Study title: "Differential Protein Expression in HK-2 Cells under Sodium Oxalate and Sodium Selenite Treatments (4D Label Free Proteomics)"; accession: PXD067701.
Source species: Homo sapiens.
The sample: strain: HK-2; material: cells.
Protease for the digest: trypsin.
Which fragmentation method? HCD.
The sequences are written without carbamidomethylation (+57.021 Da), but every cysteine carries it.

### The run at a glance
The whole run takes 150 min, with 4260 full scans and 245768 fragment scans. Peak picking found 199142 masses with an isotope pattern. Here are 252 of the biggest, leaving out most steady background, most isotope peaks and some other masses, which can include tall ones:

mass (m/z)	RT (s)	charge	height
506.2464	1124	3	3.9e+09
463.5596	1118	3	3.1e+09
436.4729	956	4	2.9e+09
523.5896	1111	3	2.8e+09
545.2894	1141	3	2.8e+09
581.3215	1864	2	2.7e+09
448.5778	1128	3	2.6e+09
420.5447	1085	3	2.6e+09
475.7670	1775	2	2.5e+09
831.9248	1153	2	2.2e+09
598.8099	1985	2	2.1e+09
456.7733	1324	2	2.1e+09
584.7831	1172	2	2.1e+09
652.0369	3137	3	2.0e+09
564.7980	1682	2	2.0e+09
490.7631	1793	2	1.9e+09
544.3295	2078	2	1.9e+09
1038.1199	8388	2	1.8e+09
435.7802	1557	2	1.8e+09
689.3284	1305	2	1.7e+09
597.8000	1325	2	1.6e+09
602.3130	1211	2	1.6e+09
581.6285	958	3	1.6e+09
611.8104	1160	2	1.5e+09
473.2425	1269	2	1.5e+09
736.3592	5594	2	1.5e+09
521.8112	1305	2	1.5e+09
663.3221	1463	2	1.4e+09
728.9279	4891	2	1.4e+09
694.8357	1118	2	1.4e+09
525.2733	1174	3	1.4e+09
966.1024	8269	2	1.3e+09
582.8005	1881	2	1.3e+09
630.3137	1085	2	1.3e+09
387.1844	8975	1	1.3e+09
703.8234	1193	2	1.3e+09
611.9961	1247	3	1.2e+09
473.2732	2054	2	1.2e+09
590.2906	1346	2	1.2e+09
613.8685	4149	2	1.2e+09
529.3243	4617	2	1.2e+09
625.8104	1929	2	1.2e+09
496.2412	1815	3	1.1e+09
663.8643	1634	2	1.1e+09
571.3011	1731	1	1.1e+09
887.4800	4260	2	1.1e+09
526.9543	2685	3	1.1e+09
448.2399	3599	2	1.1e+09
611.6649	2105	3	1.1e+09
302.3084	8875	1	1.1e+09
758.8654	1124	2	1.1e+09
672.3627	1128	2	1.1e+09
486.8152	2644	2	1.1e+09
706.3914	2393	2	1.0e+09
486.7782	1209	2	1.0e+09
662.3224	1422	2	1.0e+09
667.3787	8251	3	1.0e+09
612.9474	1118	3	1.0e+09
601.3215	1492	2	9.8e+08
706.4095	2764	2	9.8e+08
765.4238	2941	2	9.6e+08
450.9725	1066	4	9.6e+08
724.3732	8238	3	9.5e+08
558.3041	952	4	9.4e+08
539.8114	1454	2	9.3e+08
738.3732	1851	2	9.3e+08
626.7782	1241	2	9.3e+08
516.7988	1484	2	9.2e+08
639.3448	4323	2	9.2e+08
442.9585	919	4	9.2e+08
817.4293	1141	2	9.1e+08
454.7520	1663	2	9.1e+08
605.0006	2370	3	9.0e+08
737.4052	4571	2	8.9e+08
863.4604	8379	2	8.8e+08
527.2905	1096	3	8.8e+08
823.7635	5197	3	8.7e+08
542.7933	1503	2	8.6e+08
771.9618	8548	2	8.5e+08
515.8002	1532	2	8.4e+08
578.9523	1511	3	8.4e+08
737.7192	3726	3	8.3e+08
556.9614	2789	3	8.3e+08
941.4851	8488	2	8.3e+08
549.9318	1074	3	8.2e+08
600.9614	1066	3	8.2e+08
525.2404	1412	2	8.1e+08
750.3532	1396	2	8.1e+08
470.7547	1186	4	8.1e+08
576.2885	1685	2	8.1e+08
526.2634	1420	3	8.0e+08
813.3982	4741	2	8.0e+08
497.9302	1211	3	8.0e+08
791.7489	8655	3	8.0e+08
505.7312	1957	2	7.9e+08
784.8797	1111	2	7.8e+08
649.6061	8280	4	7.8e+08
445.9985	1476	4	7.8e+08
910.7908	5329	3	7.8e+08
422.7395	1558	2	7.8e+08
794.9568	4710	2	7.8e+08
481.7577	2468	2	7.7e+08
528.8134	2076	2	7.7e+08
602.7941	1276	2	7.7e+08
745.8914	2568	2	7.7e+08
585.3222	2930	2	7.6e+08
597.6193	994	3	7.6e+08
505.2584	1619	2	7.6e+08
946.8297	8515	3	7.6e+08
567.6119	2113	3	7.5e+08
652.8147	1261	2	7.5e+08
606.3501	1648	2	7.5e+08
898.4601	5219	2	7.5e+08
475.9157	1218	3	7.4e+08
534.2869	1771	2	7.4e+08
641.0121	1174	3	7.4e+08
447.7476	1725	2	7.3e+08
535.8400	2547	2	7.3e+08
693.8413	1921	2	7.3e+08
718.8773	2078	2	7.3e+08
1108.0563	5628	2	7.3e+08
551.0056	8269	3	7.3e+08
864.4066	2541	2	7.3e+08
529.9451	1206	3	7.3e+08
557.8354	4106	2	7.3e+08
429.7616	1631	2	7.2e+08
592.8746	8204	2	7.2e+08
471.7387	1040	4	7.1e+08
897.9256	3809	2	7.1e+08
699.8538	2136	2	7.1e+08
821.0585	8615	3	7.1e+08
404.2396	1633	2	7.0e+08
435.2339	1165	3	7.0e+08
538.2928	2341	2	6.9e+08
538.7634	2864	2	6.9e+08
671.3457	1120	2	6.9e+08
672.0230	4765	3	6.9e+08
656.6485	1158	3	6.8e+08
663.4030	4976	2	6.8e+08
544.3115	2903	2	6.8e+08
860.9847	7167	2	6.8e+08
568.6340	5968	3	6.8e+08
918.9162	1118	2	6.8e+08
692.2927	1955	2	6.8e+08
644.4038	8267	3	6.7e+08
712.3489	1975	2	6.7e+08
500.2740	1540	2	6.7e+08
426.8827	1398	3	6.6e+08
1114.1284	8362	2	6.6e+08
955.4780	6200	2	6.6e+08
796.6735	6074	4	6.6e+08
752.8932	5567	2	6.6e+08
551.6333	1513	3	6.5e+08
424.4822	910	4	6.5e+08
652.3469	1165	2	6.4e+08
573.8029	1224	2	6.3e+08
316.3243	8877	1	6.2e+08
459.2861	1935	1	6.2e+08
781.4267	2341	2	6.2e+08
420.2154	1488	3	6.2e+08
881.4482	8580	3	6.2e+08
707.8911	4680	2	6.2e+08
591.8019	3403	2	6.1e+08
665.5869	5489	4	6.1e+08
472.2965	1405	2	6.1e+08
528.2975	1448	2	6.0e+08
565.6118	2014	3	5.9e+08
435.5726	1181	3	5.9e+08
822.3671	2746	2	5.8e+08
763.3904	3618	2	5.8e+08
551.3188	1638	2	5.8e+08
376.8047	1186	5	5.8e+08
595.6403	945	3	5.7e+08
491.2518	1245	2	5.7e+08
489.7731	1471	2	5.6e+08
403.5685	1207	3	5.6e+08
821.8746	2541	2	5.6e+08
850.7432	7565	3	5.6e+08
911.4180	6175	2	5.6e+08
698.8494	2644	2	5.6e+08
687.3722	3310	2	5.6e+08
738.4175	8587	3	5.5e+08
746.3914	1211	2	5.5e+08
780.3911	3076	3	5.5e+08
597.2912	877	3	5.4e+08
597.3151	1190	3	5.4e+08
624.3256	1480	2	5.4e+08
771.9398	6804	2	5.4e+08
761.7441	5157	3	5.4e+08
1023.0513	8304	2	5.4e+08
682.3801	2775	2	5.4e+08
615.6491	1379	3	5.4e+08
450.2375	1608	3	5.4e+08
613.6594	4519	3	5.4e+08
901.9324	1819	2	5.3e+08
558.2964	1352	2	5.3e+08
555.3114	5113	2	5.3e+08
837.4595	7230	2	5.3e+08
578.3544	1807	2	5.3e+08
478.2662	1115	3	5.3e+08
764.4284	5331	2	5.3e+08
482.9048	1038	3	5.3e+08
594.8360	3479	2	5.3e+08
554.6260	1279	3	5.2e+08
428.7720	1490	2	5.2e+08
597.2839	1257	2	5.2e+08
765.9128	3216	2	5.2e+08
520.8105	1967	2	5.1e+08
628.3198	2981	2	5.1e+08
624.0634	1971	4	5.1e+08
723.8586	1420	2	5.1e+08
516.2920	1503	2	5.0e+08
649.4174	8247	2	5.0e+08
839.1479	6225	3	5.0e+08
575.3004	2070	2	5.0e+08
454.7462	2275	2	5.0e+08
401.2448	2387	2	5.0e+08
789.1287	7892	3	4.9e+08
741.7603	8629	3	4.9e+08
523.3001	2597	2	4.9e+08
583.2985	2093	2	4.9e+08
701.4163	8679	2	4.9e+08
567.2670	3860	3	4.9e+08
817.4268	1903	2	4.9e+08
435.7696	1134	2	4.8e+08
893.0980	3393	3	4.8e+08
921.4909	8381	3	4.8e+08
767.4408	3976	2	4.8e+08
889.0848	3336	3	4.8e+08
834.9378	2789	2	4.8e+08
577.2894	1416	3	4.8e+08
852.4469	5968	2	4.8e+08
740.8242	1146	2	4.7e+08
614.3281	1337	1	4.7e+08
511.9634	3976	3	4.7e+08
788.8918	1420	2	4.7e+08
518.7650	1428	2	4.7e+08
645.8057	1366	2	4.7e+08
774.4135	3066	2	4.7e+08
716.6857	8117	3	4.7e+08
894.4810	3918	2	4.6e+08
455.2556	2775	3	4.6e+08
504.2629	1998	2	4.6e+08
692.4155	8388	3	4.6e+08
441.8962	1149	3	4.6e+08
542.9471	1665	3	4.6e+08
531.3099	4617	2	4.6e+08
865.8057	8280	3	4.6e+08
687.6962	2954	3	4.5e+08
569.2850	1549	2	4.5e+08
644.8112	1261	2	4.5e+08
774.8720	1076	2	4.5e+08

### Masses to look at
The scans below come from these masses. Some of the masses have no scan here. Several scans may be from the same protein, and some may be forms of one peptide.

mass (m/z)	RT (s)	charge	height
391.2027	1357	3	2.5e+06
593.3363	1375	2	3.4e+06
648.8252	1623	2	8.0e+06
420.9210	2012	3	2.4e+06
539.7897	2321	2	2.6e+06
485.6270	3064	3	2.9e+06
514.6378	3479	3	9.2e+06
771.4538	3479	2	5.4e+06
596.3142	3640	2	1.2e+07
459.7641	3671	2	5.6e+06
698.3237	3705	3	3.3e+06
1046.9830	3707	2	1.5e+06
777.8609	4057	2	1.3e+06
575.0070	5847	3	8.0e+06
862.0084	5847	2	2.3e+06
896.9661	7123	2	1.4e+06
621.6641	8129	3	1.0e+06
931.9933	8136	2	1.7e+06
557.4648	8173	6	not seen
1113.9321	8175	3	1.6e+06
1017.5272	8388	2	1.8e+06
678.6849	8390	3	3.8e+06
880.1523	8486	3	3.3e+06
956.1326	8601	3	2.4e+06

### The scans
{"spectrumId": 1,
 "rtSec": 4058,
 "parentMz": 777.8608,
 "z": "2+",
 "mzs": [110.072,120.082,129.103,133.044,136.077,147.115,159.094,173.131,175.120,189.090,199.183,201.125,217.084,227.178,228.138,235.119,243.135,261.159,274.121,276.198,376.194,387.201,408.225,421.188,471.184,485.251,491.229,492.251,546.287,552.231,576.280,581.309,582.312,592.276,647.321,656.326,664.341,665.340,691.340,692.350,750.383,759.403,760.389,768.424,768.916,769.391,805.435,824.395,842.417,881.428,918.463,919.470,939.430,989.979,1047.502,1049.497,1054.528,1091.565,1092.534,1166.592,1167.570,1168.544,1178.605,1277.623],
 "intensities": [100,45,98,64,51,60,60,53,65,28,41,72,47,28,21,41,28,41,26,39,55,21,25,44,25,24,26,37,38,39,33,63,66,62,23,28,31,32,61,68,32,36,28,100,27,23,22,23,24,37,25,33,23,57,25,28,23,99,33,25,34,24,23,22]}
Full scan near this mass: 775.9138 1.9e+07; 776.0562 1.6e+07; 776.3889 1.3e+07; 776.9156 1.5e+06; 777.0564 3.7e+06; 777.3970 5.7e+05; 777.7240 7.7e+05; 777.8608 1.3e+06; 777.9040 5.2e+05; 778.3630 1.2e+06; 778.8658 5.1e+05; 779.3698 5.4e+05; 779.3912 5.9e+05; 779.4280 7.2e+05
Likeliest peptide: SECSPLMNDIFNK (confidence 99%)
Matched peaks:
1091.57,y9
129.10,y1-H2O
133.04,immonium C(cam)
147.12,y1
217.08,b2
120.08,immonium F
261.16,y2
546.29,y9²⁺
881.43,y7
750.38,y6
189.09,a2
408.23,y3
1178.61,y10

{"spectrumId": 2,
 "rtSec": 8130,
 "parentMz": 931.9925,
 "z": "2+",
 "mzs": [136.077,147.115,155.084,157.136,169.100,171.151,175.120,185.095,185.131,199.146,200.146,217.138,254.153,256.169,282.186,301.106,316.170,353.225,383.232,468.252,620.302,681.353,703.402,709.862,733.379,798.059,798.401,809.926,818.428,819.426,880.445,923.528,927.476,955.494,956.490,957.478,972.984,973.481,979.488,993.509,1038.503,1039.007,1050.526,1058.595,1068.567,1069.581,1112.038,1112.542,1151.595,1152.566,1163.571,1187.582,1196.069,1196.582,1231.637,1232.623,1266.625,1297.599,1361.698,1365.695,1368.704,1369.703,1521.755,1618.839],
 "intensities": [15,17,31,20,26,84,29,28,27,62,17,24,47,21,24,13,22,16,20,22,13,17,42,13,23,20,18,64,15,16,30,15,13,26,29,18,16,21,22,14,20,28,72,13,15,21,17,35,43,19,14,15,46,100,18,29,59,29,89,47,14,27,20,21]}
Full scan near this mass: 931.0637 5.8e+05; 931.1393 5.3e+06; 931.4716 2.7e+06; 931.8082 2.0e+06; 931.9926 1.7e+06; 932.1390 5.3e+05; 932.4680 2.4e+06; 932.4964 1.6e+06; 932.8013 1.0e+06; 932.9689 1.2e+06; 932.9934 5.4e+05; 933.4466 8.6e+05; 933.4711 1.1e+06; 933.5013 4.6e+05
Likeliest peptide: MIPGVVDTGLFINMAER (confidence 99%)
Matched peaks:
1050.53,y9
809.93,y15²⁺
1266.63,y11
254.15,int(PGV)
1365.70,y12
1151.60,y10
880.45,y7
175.12,y1
217.14,a2
733.38,y6
468.25,int(PGVVD)
1618.84,y15
256.17,int(GVV)
1521.76,y14
993.51,y8

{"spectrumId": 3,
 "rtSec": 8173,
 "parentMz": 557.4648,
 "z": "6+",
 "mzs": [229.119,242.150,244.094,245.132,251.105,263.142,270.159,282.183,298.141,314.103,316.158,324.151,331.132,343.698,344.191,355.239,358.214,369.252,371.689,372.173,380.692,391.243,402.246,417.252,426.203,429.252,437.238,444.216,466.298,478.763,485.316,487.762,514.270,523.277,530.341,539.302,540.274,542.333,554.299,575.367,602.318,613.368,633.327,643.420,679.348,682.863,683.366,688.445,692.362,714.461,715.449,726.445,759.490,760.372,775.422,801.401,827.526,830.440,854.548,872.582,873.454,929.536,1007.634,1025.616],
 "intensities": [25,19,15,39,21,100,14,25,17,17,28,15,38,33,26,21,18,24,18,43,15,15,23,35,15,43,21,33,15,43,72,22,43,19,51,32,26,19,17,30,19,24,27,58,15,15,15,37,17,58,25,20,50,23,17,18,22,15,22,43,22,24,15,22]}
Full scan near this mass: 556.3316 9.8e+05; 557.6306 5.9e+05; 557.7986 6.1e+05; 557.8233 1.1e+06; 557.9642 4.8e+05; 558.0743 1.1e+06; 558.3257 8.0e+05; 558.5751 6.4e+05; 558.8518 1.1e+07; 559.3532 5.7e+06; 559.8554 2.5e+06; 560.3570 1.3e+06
Likeliest peptide: NIDLATPLHHTWTYQALVHDVLDFHLNR (confidence 60%)
Matched peaks:
539.30,y4
633.33,y10²⁺
402.25,y3
801.40,y6
692.36,b18³⁺
683.37,y11²⁺ isotope
830.44,y14-NH3²⁺
682.86,y11²⁺
270.16,y4²⁺

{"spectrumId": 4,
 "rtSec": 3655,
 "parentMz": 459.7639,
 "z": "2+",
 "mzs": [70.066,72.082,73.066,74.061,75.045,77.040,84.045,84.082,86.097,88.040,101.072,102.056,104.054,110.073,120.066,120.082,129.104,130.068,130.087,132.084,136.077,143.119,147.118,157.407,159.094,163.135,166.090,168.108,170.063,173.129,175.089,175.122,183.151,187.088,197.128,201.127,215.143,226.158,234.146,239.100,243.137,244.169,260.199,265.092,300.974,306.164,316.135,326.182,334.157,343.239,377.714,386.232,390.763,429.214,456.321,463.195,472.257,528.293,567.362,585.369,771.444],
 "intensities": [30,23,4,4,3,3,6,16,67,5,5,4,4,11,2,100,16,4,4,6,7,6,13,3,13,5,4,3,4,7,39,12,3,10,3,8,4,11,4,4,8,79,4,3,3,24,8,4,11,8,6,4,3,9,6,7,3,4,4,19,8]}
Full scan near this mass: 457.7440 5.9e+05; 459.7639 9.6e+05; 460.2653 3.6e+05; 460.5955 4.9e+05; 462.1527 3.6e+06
Likeliest peptide: FWEIVPK (confidence 98%)
Matched peaks:
120.08,immonium F
244.17,y2
86.10,immonium L/I
70.07,immonium P
306.16,a2
72.08,immonium V
585.37,y5
84.08,immonium K-NH3
129.10,y1-H2O
159.09,immonium W
226.16,y2-H2O
334.16,b2
429.21,int(WEI)
243.14,int(EI)
343.24,y3
771.44,y6
463.20,b3
377.71,y6-NH3²⁺
84.05,immonium E-H2O
456.32,y4
130.09,y1-NH3
215.14,int(EI-CO)
102.06,immonium E
567.36,y5-H2O
386.23,y6²⁺
197.13,int(VP)

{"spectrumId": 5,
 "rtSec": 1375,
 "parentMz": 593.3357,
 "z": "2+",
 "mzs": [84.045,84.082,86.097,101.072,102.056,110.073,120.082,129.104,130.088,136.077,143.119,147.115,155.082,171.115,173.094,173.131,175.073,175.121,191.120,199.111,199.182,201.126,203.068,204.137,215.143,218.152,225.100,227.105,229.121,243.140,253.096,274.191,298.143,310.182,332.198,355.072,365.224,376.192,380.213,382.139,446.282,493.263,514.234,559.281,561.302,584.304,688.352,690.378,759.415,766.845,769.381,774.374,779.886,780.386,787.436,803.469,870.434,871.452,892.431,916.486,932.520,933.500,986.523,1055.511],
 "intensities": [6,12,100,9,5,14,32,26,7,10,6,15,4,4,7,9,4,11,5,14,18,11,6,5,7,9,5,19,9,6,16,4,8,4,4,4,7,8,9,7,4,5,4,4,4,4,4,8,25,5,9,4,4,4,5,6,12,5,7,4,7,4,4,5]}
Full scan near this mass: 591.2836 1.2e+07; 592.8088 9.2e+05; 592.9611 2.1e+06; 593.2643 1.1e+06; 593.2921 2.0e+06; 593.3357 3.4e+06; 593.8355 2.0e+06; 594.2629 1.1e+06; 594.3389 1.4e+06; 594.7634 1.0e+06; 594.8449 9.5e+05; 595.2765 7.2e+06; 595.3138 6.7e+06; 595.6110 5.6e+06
Likeliest peptide: GVIEVQEVQGK (confidence 80%)
Matched peaks:
86.10,immonium L/I
129.10,a2
147.12,y1
84.08,immonium K-NH3
101.07,immonium Q
130.09,y1-NH3
84.05,immonium E-H2O
787.44,y7
204.14,y2
102.06,immonium E
332.20,y3
916.49,y8

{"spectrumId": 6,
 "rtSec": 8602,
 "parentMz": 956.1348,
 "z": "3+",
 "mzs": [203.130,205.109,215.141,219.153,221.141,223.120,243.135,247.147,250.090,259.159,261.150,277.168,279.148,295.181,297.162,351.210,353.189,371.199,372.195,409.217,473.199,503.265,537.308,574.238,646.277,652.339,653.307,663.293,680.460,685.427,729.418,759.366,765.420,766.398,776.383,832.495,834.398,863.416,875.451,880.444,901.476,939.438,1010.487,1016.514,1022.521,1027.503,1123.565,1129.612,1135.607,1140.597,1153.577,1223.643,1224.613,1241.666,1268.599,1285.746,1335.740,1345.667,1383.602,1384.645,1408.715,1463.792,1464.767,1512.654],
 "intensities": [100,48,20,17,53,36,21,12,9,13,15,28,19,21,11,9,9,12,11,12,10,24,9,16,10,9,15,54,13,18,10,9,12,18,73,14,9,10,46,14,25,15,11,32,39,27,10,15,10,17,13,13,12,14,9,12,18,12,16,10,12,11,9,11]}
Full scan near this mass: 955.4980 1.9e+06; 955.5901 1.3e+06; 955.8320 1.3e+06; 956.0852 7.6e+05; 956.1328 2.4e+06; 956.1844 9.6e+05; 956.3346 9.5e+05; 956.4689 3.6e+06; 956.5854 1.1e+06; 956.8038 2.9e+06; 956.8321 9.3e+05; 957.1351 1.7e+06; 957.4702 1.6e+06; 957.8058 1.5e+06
Likeliest peptide: VFDQYLNFITLEDDMFVLCNQNK (confidence 90%)
Matched peaks:
776.38,y6
663.29,y5
875.45,y7
1022.52,y8
1027.50,b8
503.27,y4
766.40,b6
219.15,a2
1140.60,b9
1383.60,y11
653.31,b5
880.44,b7
1153.58,y9
1223.64,b10-H2O
247.15,b2
1224.61,b10-NH3
1010.49,b8-NH3
1512.65,y12
372.20,y3-NH3
473.20,b4-NH3
863.42,b7-NH3
646.28,y5-NH3
1123.57,b9-NH3
1268.60,y10
759.37,y6-NH3

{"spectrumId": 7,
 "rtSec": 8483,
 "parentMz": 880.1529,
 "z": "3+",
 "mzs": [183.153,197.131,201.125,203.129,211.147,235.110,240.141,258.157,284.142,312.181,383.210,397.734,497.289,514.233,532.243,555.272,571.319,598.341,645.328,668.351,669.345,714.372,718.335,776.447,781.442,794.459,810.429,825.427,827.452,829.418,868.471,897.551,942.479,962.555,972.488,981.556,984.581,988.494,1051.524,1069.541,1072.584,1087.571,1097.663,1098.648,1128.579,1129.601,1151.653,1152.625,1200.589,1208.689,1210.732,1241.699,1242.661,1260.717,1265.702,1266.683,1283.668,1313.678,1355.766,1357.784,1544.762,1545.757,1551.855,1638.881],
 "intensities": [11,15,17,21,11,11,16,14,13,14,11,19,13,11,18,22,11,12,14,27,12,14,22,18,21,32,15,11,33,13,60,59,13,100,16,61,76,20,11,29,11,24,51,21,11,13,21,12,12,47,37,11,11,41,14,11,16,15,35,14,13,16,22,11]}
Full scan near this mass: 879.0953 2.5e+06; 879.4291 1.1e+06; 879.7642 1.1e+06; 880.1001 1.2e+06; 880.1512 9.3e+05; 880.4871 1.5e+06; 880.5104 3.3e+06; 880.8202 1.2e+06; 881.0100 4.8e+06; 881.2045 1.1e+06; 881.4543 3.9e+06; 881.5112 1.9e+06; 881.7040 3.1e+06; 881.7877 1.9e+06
Likeliest peptide: IPWVSGTSASTPVFGGILSLINEHR (confidence 99%)
Matched peaks:
981.56,y8
868.47,y7
1208.69,y11
1355.77,y12
1069.54,b11-H2O
668.35,y5
1087.57,b11
1551.86,y14
555.27,y4
781.44,y6
1151.65,y10
776.45,y14²⁺
1545.76,b16 isotope
1283.67,b13
810.43,b8-H2O
312.18,y2
1544.76,b16
383.21,int(PWV)
211.15,b2
183.15,a2

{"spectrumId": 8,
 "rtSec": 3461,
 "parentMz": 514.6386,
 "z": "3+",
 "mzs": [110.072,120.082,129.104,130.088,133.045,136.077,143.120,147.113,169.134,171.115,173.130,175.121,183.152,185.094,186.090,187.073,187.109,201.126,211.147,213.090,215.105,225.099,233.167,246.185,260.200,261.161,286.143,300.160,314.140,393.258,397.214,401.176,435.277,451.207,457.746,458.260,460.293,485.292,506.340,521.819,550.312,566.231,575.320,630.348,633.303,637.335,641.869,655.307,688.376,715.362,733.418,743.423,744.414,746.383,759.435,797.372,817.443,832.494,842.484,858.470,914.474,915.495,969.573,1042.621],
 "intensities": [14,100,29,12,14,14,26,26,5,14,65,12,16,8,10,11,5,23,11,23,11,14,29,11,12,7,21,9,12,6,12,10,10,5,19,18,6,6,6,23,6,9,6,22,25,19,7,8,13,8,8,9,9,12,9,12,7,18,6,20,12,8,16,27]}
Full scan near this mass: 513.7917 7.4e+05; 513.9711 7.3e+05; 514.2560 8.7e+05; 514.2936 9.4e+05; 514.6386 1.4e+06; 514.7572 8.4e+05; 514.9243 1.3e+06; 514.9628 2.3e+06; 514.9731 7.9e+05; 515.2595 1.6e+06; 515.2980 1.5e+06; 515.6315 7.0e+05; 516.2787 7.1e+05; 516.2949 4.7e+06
Likeliest peptide: SLGEIPIVESEIKK (confidence 90%)
Matched peaks:
173.13,a2
129.10,y1-H2O
1042.62,y9
147.11,y1
201.13,b2
521.82,y9²⁺
832.49,y7
397.21,int(GEIP)
130.09,y1-NH3
300.16,int(LGE)
733.42,y6

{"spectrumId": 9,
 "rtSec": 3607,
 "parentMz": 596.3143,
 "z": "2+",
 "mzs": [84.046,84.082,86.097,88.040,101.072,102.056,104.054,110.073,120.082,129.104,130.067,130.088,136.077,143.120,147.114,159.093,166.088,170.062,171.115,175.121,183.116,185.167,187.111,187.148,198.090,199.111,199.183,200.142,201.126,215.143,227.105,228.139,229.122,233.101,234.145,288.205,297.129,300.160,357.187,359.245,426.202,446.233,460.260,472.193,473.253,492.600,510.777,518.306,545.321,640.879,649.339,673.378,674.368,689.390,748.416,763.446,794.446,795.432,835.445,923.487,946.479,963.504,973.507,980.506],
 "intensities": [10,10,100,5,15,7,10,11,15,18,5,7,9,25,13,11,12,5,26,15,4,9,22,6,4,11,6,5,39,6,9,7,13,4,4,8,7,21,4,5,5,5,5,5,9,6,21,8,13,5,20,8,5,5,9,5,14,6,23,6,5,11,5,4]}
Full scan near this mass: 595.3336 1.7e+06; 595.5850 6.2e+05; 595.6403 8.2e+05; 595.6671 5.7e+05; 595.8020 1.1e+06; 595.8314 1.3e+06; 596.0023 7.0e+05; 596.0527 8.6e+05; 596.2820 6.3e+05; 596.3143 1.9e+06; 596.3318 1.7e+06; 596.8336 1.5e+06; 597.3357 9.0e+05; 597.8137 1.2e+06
Likeliest peptide: DIQSVMTEIR (confidence 99%)
Matched peaks:
86.10,immonium L/I
201.13,a2
835.45,y7
649.34,y5
101.07,immonium Q
175.12,y1
229.12,b2
963.50,y8
84.05,immonium E-H2O
104.05,immonium M
748.42,y6
473.25,y8-H2O²⁺
288.21,y2
518.31,y4
102.06,immonium E
426.20,b4-H2O
946.48,y8-NH3
88.04,a1
357.19,b3

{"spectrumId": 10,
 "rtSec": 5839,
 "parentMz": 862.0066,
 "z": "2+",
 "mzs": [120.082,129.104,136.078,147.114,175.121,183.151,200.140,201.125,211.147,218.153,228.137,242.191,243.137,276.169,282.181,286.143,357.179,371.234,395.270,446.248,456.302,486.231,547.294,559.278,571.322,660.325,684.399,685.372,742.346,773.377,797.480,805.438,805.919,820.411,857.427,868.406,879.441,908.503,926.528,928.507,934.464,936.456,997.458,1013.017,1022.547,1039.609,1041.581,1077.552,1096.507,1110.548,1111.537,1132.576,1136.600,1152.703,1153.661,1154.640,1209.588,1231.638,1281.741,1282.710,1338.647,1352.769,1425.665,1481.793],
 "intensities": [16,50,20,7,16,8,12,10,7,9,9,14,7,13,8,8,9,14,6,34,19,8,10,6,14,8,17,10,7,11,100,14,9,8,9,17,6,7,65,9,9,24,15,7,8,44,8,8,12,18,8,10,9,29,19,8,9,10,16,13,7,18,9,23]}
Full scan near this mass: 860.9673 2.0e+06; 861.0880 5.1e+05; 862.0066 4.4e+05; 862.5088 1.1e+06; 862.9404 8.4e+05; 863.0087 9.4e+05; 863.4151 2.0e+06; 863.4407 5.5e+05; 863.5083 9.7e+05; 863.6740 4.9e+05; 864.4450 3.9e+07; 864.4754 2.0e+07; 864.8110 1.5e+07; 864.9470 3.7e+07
Likeliest peptide: LKEAELLEPLMPAIR (confidence 99%)
Matched peaks:
797.48,b7
926.53,b8
1039.61,y9
1152.70,y10
1481.79,y13
456.30,y4
1352.77,y12
684.40,b6
1281.74,y11
175.12,y1
242.19,b2
571.32,b5
371.23,b3
908.50,b8-H2O

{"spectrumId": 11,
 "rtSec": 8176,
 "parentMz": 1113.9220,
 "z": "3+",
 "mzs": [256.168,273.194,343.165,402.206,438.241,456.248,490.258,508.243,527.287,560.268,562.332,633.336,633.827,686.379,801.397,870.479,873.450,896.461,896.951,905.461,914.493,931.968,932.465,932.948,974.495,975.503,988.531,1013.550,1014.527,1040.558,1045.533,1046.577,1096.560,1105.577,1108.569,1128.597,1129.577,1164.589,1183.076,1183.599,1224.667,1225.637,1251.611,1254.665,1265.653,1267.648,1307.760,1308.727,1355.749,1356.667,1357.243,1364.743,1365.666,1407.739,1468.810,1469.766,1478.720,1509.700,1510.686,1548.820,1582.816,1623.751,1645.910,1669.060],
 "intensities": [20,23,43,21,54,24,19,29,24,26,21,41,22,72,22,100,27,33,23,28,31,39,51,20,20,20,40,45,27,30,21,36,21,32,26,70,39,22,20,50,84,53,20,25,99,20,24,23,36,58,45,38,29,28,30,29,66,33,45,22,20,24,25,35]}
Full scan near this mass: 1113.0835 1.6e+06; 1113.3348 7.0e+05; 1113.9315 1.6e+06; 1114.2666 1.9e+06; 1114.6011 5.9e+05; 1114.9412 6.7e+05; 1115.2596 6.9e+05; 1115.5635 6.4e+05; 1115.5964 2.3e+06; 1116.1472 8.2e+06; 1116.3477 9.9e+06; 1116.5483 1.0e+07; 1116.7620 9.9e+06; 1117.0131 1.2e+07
Likeliest peptide: NIDLATPLHHTWTYQALVHDVLDFHLNR (confidence 99%)
Matched peaks:
1265.65,y10
686.38,y5
1128.60,y9
1356.67,y22²⁺
438.24,b4-H2O
932.47,b16²⁺ isotope
1013.55,y8
343.17,b3
633.34,y10²⁺
988.53,b17²⁺
931.97,b16²⁺
1364.74,y11
896.46,b15²⁺
1105.58,y18-H2O²⁺
914.49,y7
1469.77,b25²⁺
456.25,b4
527.29,b5
1548.82,y13
801.40,y6
1251.61,y20²⁺
1183.08,y19²⁺

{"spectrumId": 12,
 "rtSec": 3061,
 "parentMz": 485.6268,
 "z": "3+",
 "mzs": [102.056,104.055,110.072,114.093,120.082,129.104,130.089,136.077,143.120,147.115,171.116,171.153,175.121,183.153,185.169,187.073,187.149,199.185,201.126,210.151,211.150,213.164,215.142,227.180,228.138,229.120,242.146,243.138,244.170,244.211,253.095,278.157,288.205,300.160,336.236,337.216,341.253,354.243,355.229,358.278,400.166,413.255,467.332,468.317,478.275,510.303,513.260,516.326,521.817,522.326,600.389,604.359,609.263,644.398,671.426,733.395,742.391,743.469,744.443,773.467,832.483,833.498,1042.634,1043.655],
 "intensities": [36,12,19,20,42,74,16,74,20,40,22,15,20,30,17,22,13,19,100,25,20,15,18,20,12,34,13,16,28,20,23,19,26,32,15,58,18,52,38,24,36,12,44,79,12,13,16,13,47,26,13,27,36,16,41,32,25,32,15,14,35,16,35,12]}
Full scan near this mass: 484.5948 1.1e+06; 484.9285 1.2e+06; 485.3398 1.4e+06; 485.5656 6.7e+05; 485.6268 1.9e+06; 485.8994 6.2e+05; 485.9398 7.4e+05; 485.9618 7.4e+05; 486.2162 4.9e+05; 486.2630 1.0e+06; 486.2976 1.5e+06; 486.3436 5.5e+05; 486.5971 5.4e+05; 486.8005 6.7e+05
Compared with scan 8, the neutral mass is about 87.04 Da lighter. Shared peaks include that scan's y1, y7, y9 and y9²⁺.
Likeliest peptide: LGEIPIVESEIKK (confidence 99%)
Matched peaks:
129.10,y1-H2O
521.82,y9²⁺
147.12,y1
102.06,immonium E
1042.63,y9
832.48,y7
733.40,y6
300.16,b3
604.36,y5
171.12,b2
143.12,a2
130.09,y1-NH3
833.50,b8-H2O
510.30,b5

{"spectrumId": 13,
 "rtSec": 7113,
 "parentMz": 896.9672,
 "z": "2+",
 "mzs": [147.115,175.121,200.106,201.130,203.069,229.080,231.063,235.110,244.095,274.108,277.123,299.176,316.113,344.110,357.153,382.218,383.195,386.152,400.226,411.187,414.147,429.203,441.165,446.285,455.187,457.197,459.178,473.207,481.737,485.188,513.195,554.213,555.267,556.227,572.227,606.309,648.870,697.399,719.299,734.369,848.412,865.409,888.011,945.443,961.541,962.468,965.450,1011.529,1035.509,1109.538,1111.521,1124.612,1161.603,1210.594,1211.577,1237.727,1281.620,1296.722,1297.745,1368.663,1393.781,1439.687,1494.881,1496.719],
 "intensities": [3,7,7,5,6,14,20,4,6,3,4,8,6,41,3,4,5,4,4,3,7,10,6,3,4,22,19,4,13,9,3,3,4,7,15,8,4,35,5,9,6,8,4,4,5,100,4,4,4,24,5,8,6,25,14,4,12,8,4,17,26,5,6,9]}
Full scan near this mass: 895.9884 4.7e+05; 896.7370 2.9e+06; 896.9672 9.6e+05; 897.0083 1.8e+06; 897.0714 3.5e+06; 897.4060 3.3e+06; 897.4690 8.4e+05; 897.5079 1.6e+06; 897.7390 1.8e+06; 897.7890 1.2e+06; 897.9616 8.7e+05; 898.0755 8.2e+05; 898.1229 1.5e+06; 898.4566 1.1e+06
Likeliest peptide: no peptide assigned

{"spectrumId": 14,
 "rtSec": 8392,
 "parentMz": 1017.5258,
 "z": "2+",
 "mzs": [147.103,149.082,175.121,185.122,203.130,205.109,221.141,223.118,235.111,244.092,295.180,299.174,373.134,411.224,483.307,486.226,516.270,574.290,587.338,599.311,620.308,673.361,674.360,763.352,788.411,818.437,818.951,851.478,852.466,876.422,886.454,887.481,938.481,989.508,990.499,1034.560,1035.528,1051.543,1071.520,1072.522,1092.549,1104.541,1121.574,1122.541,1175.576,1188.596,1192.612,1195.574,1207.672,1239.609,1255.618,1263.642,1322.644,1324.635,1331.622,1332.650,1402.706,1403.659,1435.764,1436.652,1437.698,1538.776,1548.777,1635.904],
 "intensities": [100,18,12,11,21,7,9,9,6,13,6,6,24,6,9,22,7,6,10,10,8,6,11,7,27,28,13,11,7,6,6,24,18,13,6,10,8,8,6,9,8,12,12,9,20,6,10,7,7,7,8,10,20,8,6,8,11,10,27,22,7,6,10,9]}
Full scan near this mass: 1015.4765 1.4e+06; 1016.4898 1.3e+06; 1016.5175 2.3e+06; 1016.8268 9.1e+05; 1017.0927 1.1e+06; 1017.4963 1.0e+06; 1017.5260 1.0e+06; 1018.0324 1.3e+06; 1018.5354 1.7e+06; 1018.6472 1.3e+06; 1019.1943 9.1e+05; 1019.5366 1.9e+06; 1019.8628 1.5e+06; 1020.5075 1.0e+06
Likeliest peptide: DQELILFADLLCQYHR (confidence 99%)
Matched peaks:
373.13,b3
486.23,b4
1322.64,y10
1175.58,y9
244.09,b2
989.51,y7
175.12,y1
1104.54,y8
599.31,b5
876.42,y6

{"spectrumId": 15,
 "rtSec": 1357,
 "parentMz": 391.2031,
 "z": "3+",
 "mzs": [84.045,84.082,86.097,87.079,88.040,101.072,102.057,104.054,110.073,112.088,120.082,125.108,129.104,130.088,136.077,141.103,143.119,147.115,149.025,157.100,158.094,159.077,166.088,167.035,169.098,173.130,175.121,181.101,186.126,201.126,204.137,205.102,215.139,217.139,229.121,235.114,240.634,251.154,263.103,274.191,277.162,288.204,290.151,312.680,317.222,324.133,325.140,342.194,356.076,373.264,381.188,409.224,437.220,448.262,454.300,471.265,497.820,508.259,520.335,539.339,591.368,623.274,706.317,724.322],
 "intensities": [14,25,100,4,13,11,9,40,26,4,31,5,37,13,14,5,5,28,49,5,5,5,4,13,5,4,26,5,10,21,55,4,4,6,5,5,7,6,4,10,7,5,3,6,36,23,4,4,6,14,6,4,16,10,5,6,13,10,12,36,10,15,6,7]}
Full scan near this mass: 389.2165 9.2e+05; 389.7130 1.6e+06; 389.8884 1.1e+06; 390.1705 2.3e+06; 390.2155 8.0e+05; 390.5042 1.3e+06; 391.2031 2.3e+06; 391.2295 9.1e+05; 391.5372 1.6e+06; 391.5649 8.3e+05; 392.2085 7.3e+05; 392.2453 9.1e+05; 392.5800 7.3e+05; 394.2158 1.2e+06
Likeliest peptide: DAHLADTMIGK (confidence 99%)
Matched peaks:
86.10,immonium L/I
204.14,y2
104.05,immonium M
129.10,y1-H2O
317.22,y3
147.12,y1
110.07,immonium H
84.08,immonium K-NH3
324.13,b3
437.22,b4
623.27,b6
88.04,a1
130.09,y1-NH3
508.26,b5
186.13,y2-H2O
448.26,y4
724.32,b7
706.32,b7-H2O
251.15,int(HL)
159.08,a2
409.22,a4

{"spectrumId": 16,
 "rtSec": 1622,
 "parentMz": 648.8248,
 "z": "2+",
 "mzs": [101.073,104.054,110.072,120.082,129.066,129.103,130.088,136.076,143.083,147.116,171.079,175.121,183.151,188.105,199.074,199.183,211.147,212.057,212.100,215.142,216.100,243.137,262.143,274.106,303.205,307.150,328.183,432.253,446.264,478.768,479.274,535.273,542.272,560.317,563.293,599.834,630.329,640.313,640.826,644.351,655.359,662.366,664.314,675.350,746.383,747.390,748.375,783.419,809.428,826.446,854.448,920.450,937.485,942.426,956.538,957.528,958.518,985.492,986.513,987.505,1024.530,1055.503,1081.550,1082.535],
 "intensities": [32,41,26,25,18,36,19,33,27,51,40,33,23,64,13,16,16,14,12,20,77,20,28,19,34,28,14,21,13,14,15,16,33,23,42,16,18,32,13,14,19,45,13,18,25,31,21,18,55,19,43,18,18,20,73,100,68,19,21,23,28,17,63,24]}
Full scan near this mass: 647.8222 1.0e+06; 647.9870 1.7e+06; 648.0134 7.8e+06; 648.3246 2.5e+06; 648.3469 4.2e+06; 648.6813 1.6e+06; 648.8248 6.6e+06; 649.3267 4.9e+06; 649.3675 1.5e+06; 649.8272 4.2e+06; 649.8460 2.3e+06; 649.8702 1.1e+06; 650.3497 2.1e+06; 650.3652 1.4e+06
Likeliest peptide: NTGSQFVMEGVK (confidence 99%)
Matched peaks:
216.10,b2
188.11,a2
1081.55,y10
809.43,y7
147.12,y1
662.37,y6
563.29,y5
104.05,immonium M
129.10,y1-H2O
303.21,y3
640.31,p-NH3²⁺
101.07,immonium Q
1024.53,y9
120.08,immonium F
432.25,y4
130.09,y1-NH3
937.49,y8
920.45,y8-NH3
644.35,y6-H2O
199.07,b2-NH3

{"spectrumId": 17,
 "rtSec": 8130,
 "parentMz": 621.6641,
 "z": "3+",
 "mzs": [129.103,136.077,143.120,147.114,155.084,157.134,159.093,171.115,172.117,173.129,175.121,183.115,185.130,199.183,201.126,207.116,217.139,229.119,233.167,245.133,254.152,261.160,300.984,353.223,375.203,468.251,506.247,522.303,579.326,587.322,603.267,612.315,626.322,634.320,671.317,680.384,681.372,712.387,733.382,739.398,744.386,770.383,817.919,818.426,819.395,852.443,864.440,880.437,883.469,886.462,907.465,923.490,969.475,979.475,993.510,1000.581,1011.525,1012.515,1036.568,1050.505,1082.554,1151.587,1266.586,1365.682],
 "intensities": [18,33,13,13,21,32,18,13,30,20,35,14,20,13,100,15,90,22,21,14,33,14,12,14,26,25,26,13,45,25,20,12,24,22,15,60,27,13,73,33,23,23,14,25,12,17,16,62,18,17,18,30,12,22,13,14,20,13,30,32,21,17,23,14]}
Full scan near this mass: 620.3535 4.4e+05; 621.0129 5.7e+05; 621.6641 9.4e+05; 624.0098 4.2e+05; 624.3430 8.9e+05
Same neutral mass as scan 2, in a different charge state and at about the same time. Shared peaks include scan 2's y1, y7, y8, y10 and y12.
Likeliest peptide: MIPGVVDTGLFINMAER (confidence 99%)
Matched peaks:
217.14,a2
880.44,y7
579.33,b6-H2O
175.12,y1
254.15,int(PGV)
375.20,y3
506.25,y4
603.27,y5-NH3
852.44,b9-H2O
1151.59,y10
1365.68,y12
245.13,b2
993.51,y8
Probable co-eluting peptide: DALSHFVIAGAVTGSLFR [z=3] - y4 522.30, b6 671.32, b7 770.38, b8 883.47, b10 1011.53

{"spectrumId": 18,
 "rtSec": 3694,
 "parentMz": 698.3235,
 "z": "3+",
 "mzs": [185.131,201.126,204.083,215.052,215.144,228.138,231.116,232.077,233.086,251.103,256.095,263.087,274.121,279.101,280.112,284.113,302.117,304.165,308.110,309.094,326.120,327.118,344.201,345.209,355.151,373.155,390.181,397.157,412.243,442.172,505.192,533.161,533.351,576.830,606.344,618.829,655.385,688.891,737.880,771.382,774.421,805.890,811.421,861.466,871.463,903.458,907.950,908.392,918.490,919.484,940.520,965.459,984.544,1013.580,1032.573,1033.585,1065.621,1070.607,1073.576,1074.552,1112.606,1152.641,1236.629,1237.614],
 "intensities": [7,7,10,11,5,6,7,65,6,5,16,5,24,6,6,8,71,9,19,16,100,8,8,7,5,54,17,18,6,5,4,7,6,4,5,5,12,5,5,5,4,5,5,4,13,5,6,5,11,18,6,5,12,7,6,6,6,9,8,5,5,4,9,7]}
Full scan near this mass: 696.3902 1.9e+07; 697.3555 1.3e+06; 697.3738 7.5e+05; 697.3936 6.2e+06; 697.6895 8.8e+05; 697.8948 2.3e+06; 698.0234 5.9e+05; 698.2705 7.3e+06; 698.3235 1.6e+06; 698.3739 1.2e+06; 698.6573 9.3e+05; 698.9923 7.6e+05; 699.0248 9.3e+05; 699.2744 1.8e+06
Likeliest peptide: YDGFDCVYGLELNKDER (confidence 90%)
Matched peaks:
1236.63,y10
304.17,y2
1073.58,y9
279.10,b2
907.95,y15²⁺
903.46,y7
251.10,a2
965.46,y16²⁺
618.83,y10²⁺
805.89,y13²⁺
774.42,y6

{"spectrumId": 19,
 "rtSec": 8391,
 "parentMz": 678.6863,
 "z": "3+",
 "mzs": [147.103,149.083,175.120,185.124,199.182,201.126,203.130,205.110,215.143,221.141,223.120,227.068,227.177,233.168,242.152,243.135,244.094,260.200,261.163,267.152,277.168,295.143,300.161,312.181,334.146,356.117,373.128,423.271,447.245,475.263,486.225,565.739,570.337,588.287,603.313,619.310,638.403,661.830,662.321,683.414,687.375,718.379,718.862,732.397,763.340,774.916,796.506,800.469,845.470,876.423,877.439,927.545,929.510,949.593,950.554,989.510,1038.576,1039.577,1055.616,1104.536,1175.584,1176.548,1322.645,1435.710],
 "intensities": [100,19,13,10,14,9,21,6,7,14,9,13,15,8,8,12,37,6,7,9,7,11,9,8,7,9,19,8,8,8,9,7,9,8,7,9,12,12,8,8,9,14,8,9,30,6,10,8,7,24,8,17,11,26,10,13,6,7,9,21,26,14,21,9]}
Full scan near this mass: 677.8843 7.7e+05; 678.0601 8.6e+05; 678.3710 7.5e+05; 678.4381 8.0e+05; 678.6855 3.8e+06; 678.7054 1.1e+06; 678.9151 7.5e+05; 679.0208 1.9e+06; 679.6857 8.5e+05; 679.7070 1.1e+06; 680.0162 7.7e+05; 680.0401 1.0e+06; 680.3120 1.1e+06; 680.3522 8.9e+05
The same neutral mass as scan 14, in a different charge state and at about the same time. Shared peaks include that scan's b2, b4, y1, y6, y7, y8, y9 and y10.
Likeliest peptide: DQELILFADLLCQYHR (confidence 99%)
Matched peaks:
244.09,b2
763.34,y5
1175.58,y9
876.42,y6
1104.54,y8
1322.65,y10
227.07,b2-NH3
989.51,y7
175.12,y1
661.83,y10²⁺
356.12,b3-NH3
486.23,b4
300.16,int(ADL)
312.18,y2
588.29,y9²⁺
334.15,int(FAD)
603.31,y4
774.92,y12²⁺

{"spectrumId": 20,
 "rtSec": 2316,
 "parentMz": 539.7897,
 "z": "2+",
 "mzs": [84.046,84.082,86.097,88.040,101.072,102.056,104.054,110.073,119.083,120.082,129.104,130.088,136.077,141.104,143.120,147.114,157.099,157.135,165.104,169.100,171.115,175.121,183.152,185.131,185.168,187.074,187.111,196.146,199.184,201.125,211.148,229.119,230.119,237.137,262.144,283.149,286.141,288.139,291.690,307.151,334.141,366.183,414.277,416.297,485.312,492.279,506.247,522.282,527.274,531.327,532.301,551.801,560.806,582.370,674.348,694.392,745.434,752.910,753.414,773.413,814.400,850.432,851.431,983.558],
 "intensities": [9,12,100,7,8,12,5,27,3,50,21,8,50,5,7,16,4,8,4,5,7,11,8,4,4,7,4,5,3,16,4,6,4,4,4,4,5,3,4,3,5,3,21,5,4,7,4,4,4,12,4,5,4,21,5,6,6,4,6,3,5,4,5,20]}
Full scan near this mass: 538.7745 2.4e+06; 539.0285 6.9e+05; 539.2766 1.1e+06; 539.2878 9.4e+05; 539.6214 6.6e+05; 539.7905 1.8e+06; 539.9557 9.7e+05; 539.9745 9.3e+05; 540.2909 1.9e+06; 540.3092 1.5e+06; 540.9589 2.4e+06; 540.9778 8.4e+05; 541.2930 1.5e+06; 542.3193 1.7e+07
Likeliest peptide: EGFYPAPGLK (confidence 99%)
Matched peaks:
86.10,immonium L/I
120.08,immonium F
136.08,immonium Y
582.37,y6
414.28,y4
129.10,y1-H2O
147.11,y1
102.06,a1
84.08,immonium K-NH3
84.05,immonium E-H2O
130.09,y1-NH3
171.12,int(GL)
143.12,int(GL-CO)
187.07,b2
745.43,y7
169.10,int(PA)
334.14,b3
141.10,int(PA-CO)
291.69,y6²⁺
485.31,y5

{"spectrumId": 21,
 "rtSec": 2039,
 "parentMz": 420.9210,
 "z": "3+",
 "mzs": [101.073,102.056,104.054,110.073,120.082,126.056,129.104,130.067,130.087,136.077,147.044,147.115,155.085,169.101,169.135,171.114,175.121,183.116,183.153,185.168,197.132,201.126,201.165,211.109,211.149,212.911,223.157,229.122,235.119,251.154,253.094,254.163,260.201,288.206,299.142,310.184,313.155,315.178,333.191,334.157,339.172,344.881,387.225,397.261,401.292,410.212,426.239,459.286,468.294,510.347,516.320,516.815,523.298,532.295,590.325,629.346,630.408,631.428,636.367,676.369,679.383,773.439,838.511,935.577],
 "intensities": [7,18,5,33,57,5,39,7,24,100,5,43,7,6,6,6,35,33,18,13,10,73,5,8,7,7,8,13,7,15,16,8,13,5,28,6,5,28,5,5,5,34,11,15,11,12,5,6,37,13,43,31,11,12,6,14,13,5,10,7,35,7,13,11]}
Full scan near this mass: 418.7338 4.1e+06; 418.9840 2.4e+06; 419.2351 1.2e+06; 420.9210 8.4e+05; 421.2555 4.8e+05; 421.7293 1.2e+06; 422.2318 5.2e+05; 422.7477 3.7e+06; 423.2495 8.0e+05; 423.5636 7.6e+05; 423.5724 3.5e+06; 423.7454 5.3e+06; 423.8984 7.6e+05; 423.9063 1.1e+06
Likeliest peptide: EVPPGSAIIHIK (confidence 99%)
Matched peaks:
201.13,a2
147.12,y1
129.10,y1-H2O
468.29,y9²⁺
344.88,y10³⁺
110.07,immonium H
516.82,y10²⁺
130.09,y1-NH3
102.06,a1
397.26,y3
260.20,y2
510.35,y4
229.12,b2
410.21,int(PPGSA)
523.30,int(PPGSAI)
935.58,y9
211.11,b2-H2O
459.29,y9-H2O²⁺
426.24,int(PGSAI)
339.17,int(PPGS)
313.16,int(PGSA)

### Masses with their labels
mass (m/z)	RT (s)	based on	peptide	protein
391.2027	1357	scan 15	DAHLADTMIGK	SPIN1
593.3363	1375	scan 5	GVIEVQEVQGK (uncertain)	POLR1C, if the peptide is right
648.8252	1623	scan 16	NTGSQFVMEGVK	SCFD1
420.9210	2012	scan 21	EVPPGSAIIHIK	MDC1
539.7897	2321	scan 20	EGFYPAPGLK	MED14
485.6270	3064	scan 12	LGEIPIVESEIKK	COPB1
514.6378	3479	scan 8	SLGEIPIVESEIKK	COPB1
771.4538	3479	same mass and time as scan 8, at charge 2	SLGEIPIVESEIKK	COPB1
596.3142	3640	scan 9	DIQSVMTEIR	COPB1
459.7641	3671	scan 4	FWEIVPK	COPB1
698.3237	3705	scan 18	YDGFDCVYGLELNKDER	SPIN1
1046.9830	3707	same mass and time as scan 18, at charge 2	YDGFDCVYGLELNKDER	SPIN1
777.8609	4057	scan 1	SECSPLMNDIFNK	COPB1
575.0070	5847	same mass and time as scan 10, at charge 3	LKEAELLEPLMPAIR	COPB1
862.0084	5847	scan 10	LKEAELLEPLMPAIR	COPB1
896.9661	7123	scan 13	unlabelled	-
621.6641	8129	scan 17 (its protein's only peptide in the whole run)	MIPGVVDTGLFINMAER	RPIA (rests on one peptide)
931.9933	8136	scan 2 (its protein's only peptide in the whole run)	MIPGVVDTGLFINMAER	RPIA (rests on one peptide)
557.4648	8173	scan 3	NIDLATPLHHTWTYQALVHDVLDFHLNR (uncertain)	SCFD1, if the peptide is right
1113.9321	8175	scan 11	NIDLATPLHHTWTYQALVHDVLDFHLNR	SCFD1
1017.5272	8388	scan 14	DQELILFADLLCQYHR	MDC1
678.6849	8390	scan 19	DQELILFADLLCQYHR	MDC1
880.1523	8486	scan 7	IPWVSGTSASTPVFGGILSLINEHR	TPP1
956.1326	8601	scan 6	VFDQYLNFITLEDDMFVLCNQNK	SCFD1

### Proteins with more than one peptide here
- Scans 1, 4, 8, 9, 10 and 12: 6 peptides of Coatomer subunit beta (COPB1, P53618). These scans cover residues 81-87, 127-141, 471-480, 482-495 and 621-633 of its 953 residues.
- Scans 6, 11 and 16: 3 peptides of Sec1 family domain-containing protein 1 (SCFD1, Q8WVM8). These scans cover residues 146-168, 264-291 and 525-536 of its 642 residues. Scan 3 may belong here too.
- Scans 14, 19 and 21: 2 peptides of Mediator of DNA damage checkpoint protein 1 (MDC1, Q14676). These scans cover residues 117-132 and 528-539 of its 2089 residues.
- Scans 15 and 18: 2 peptides of Spindlin-1 (SPIN1, Q9Y657). These scans cover residues 91-107 and 125-135 of its 262 residues.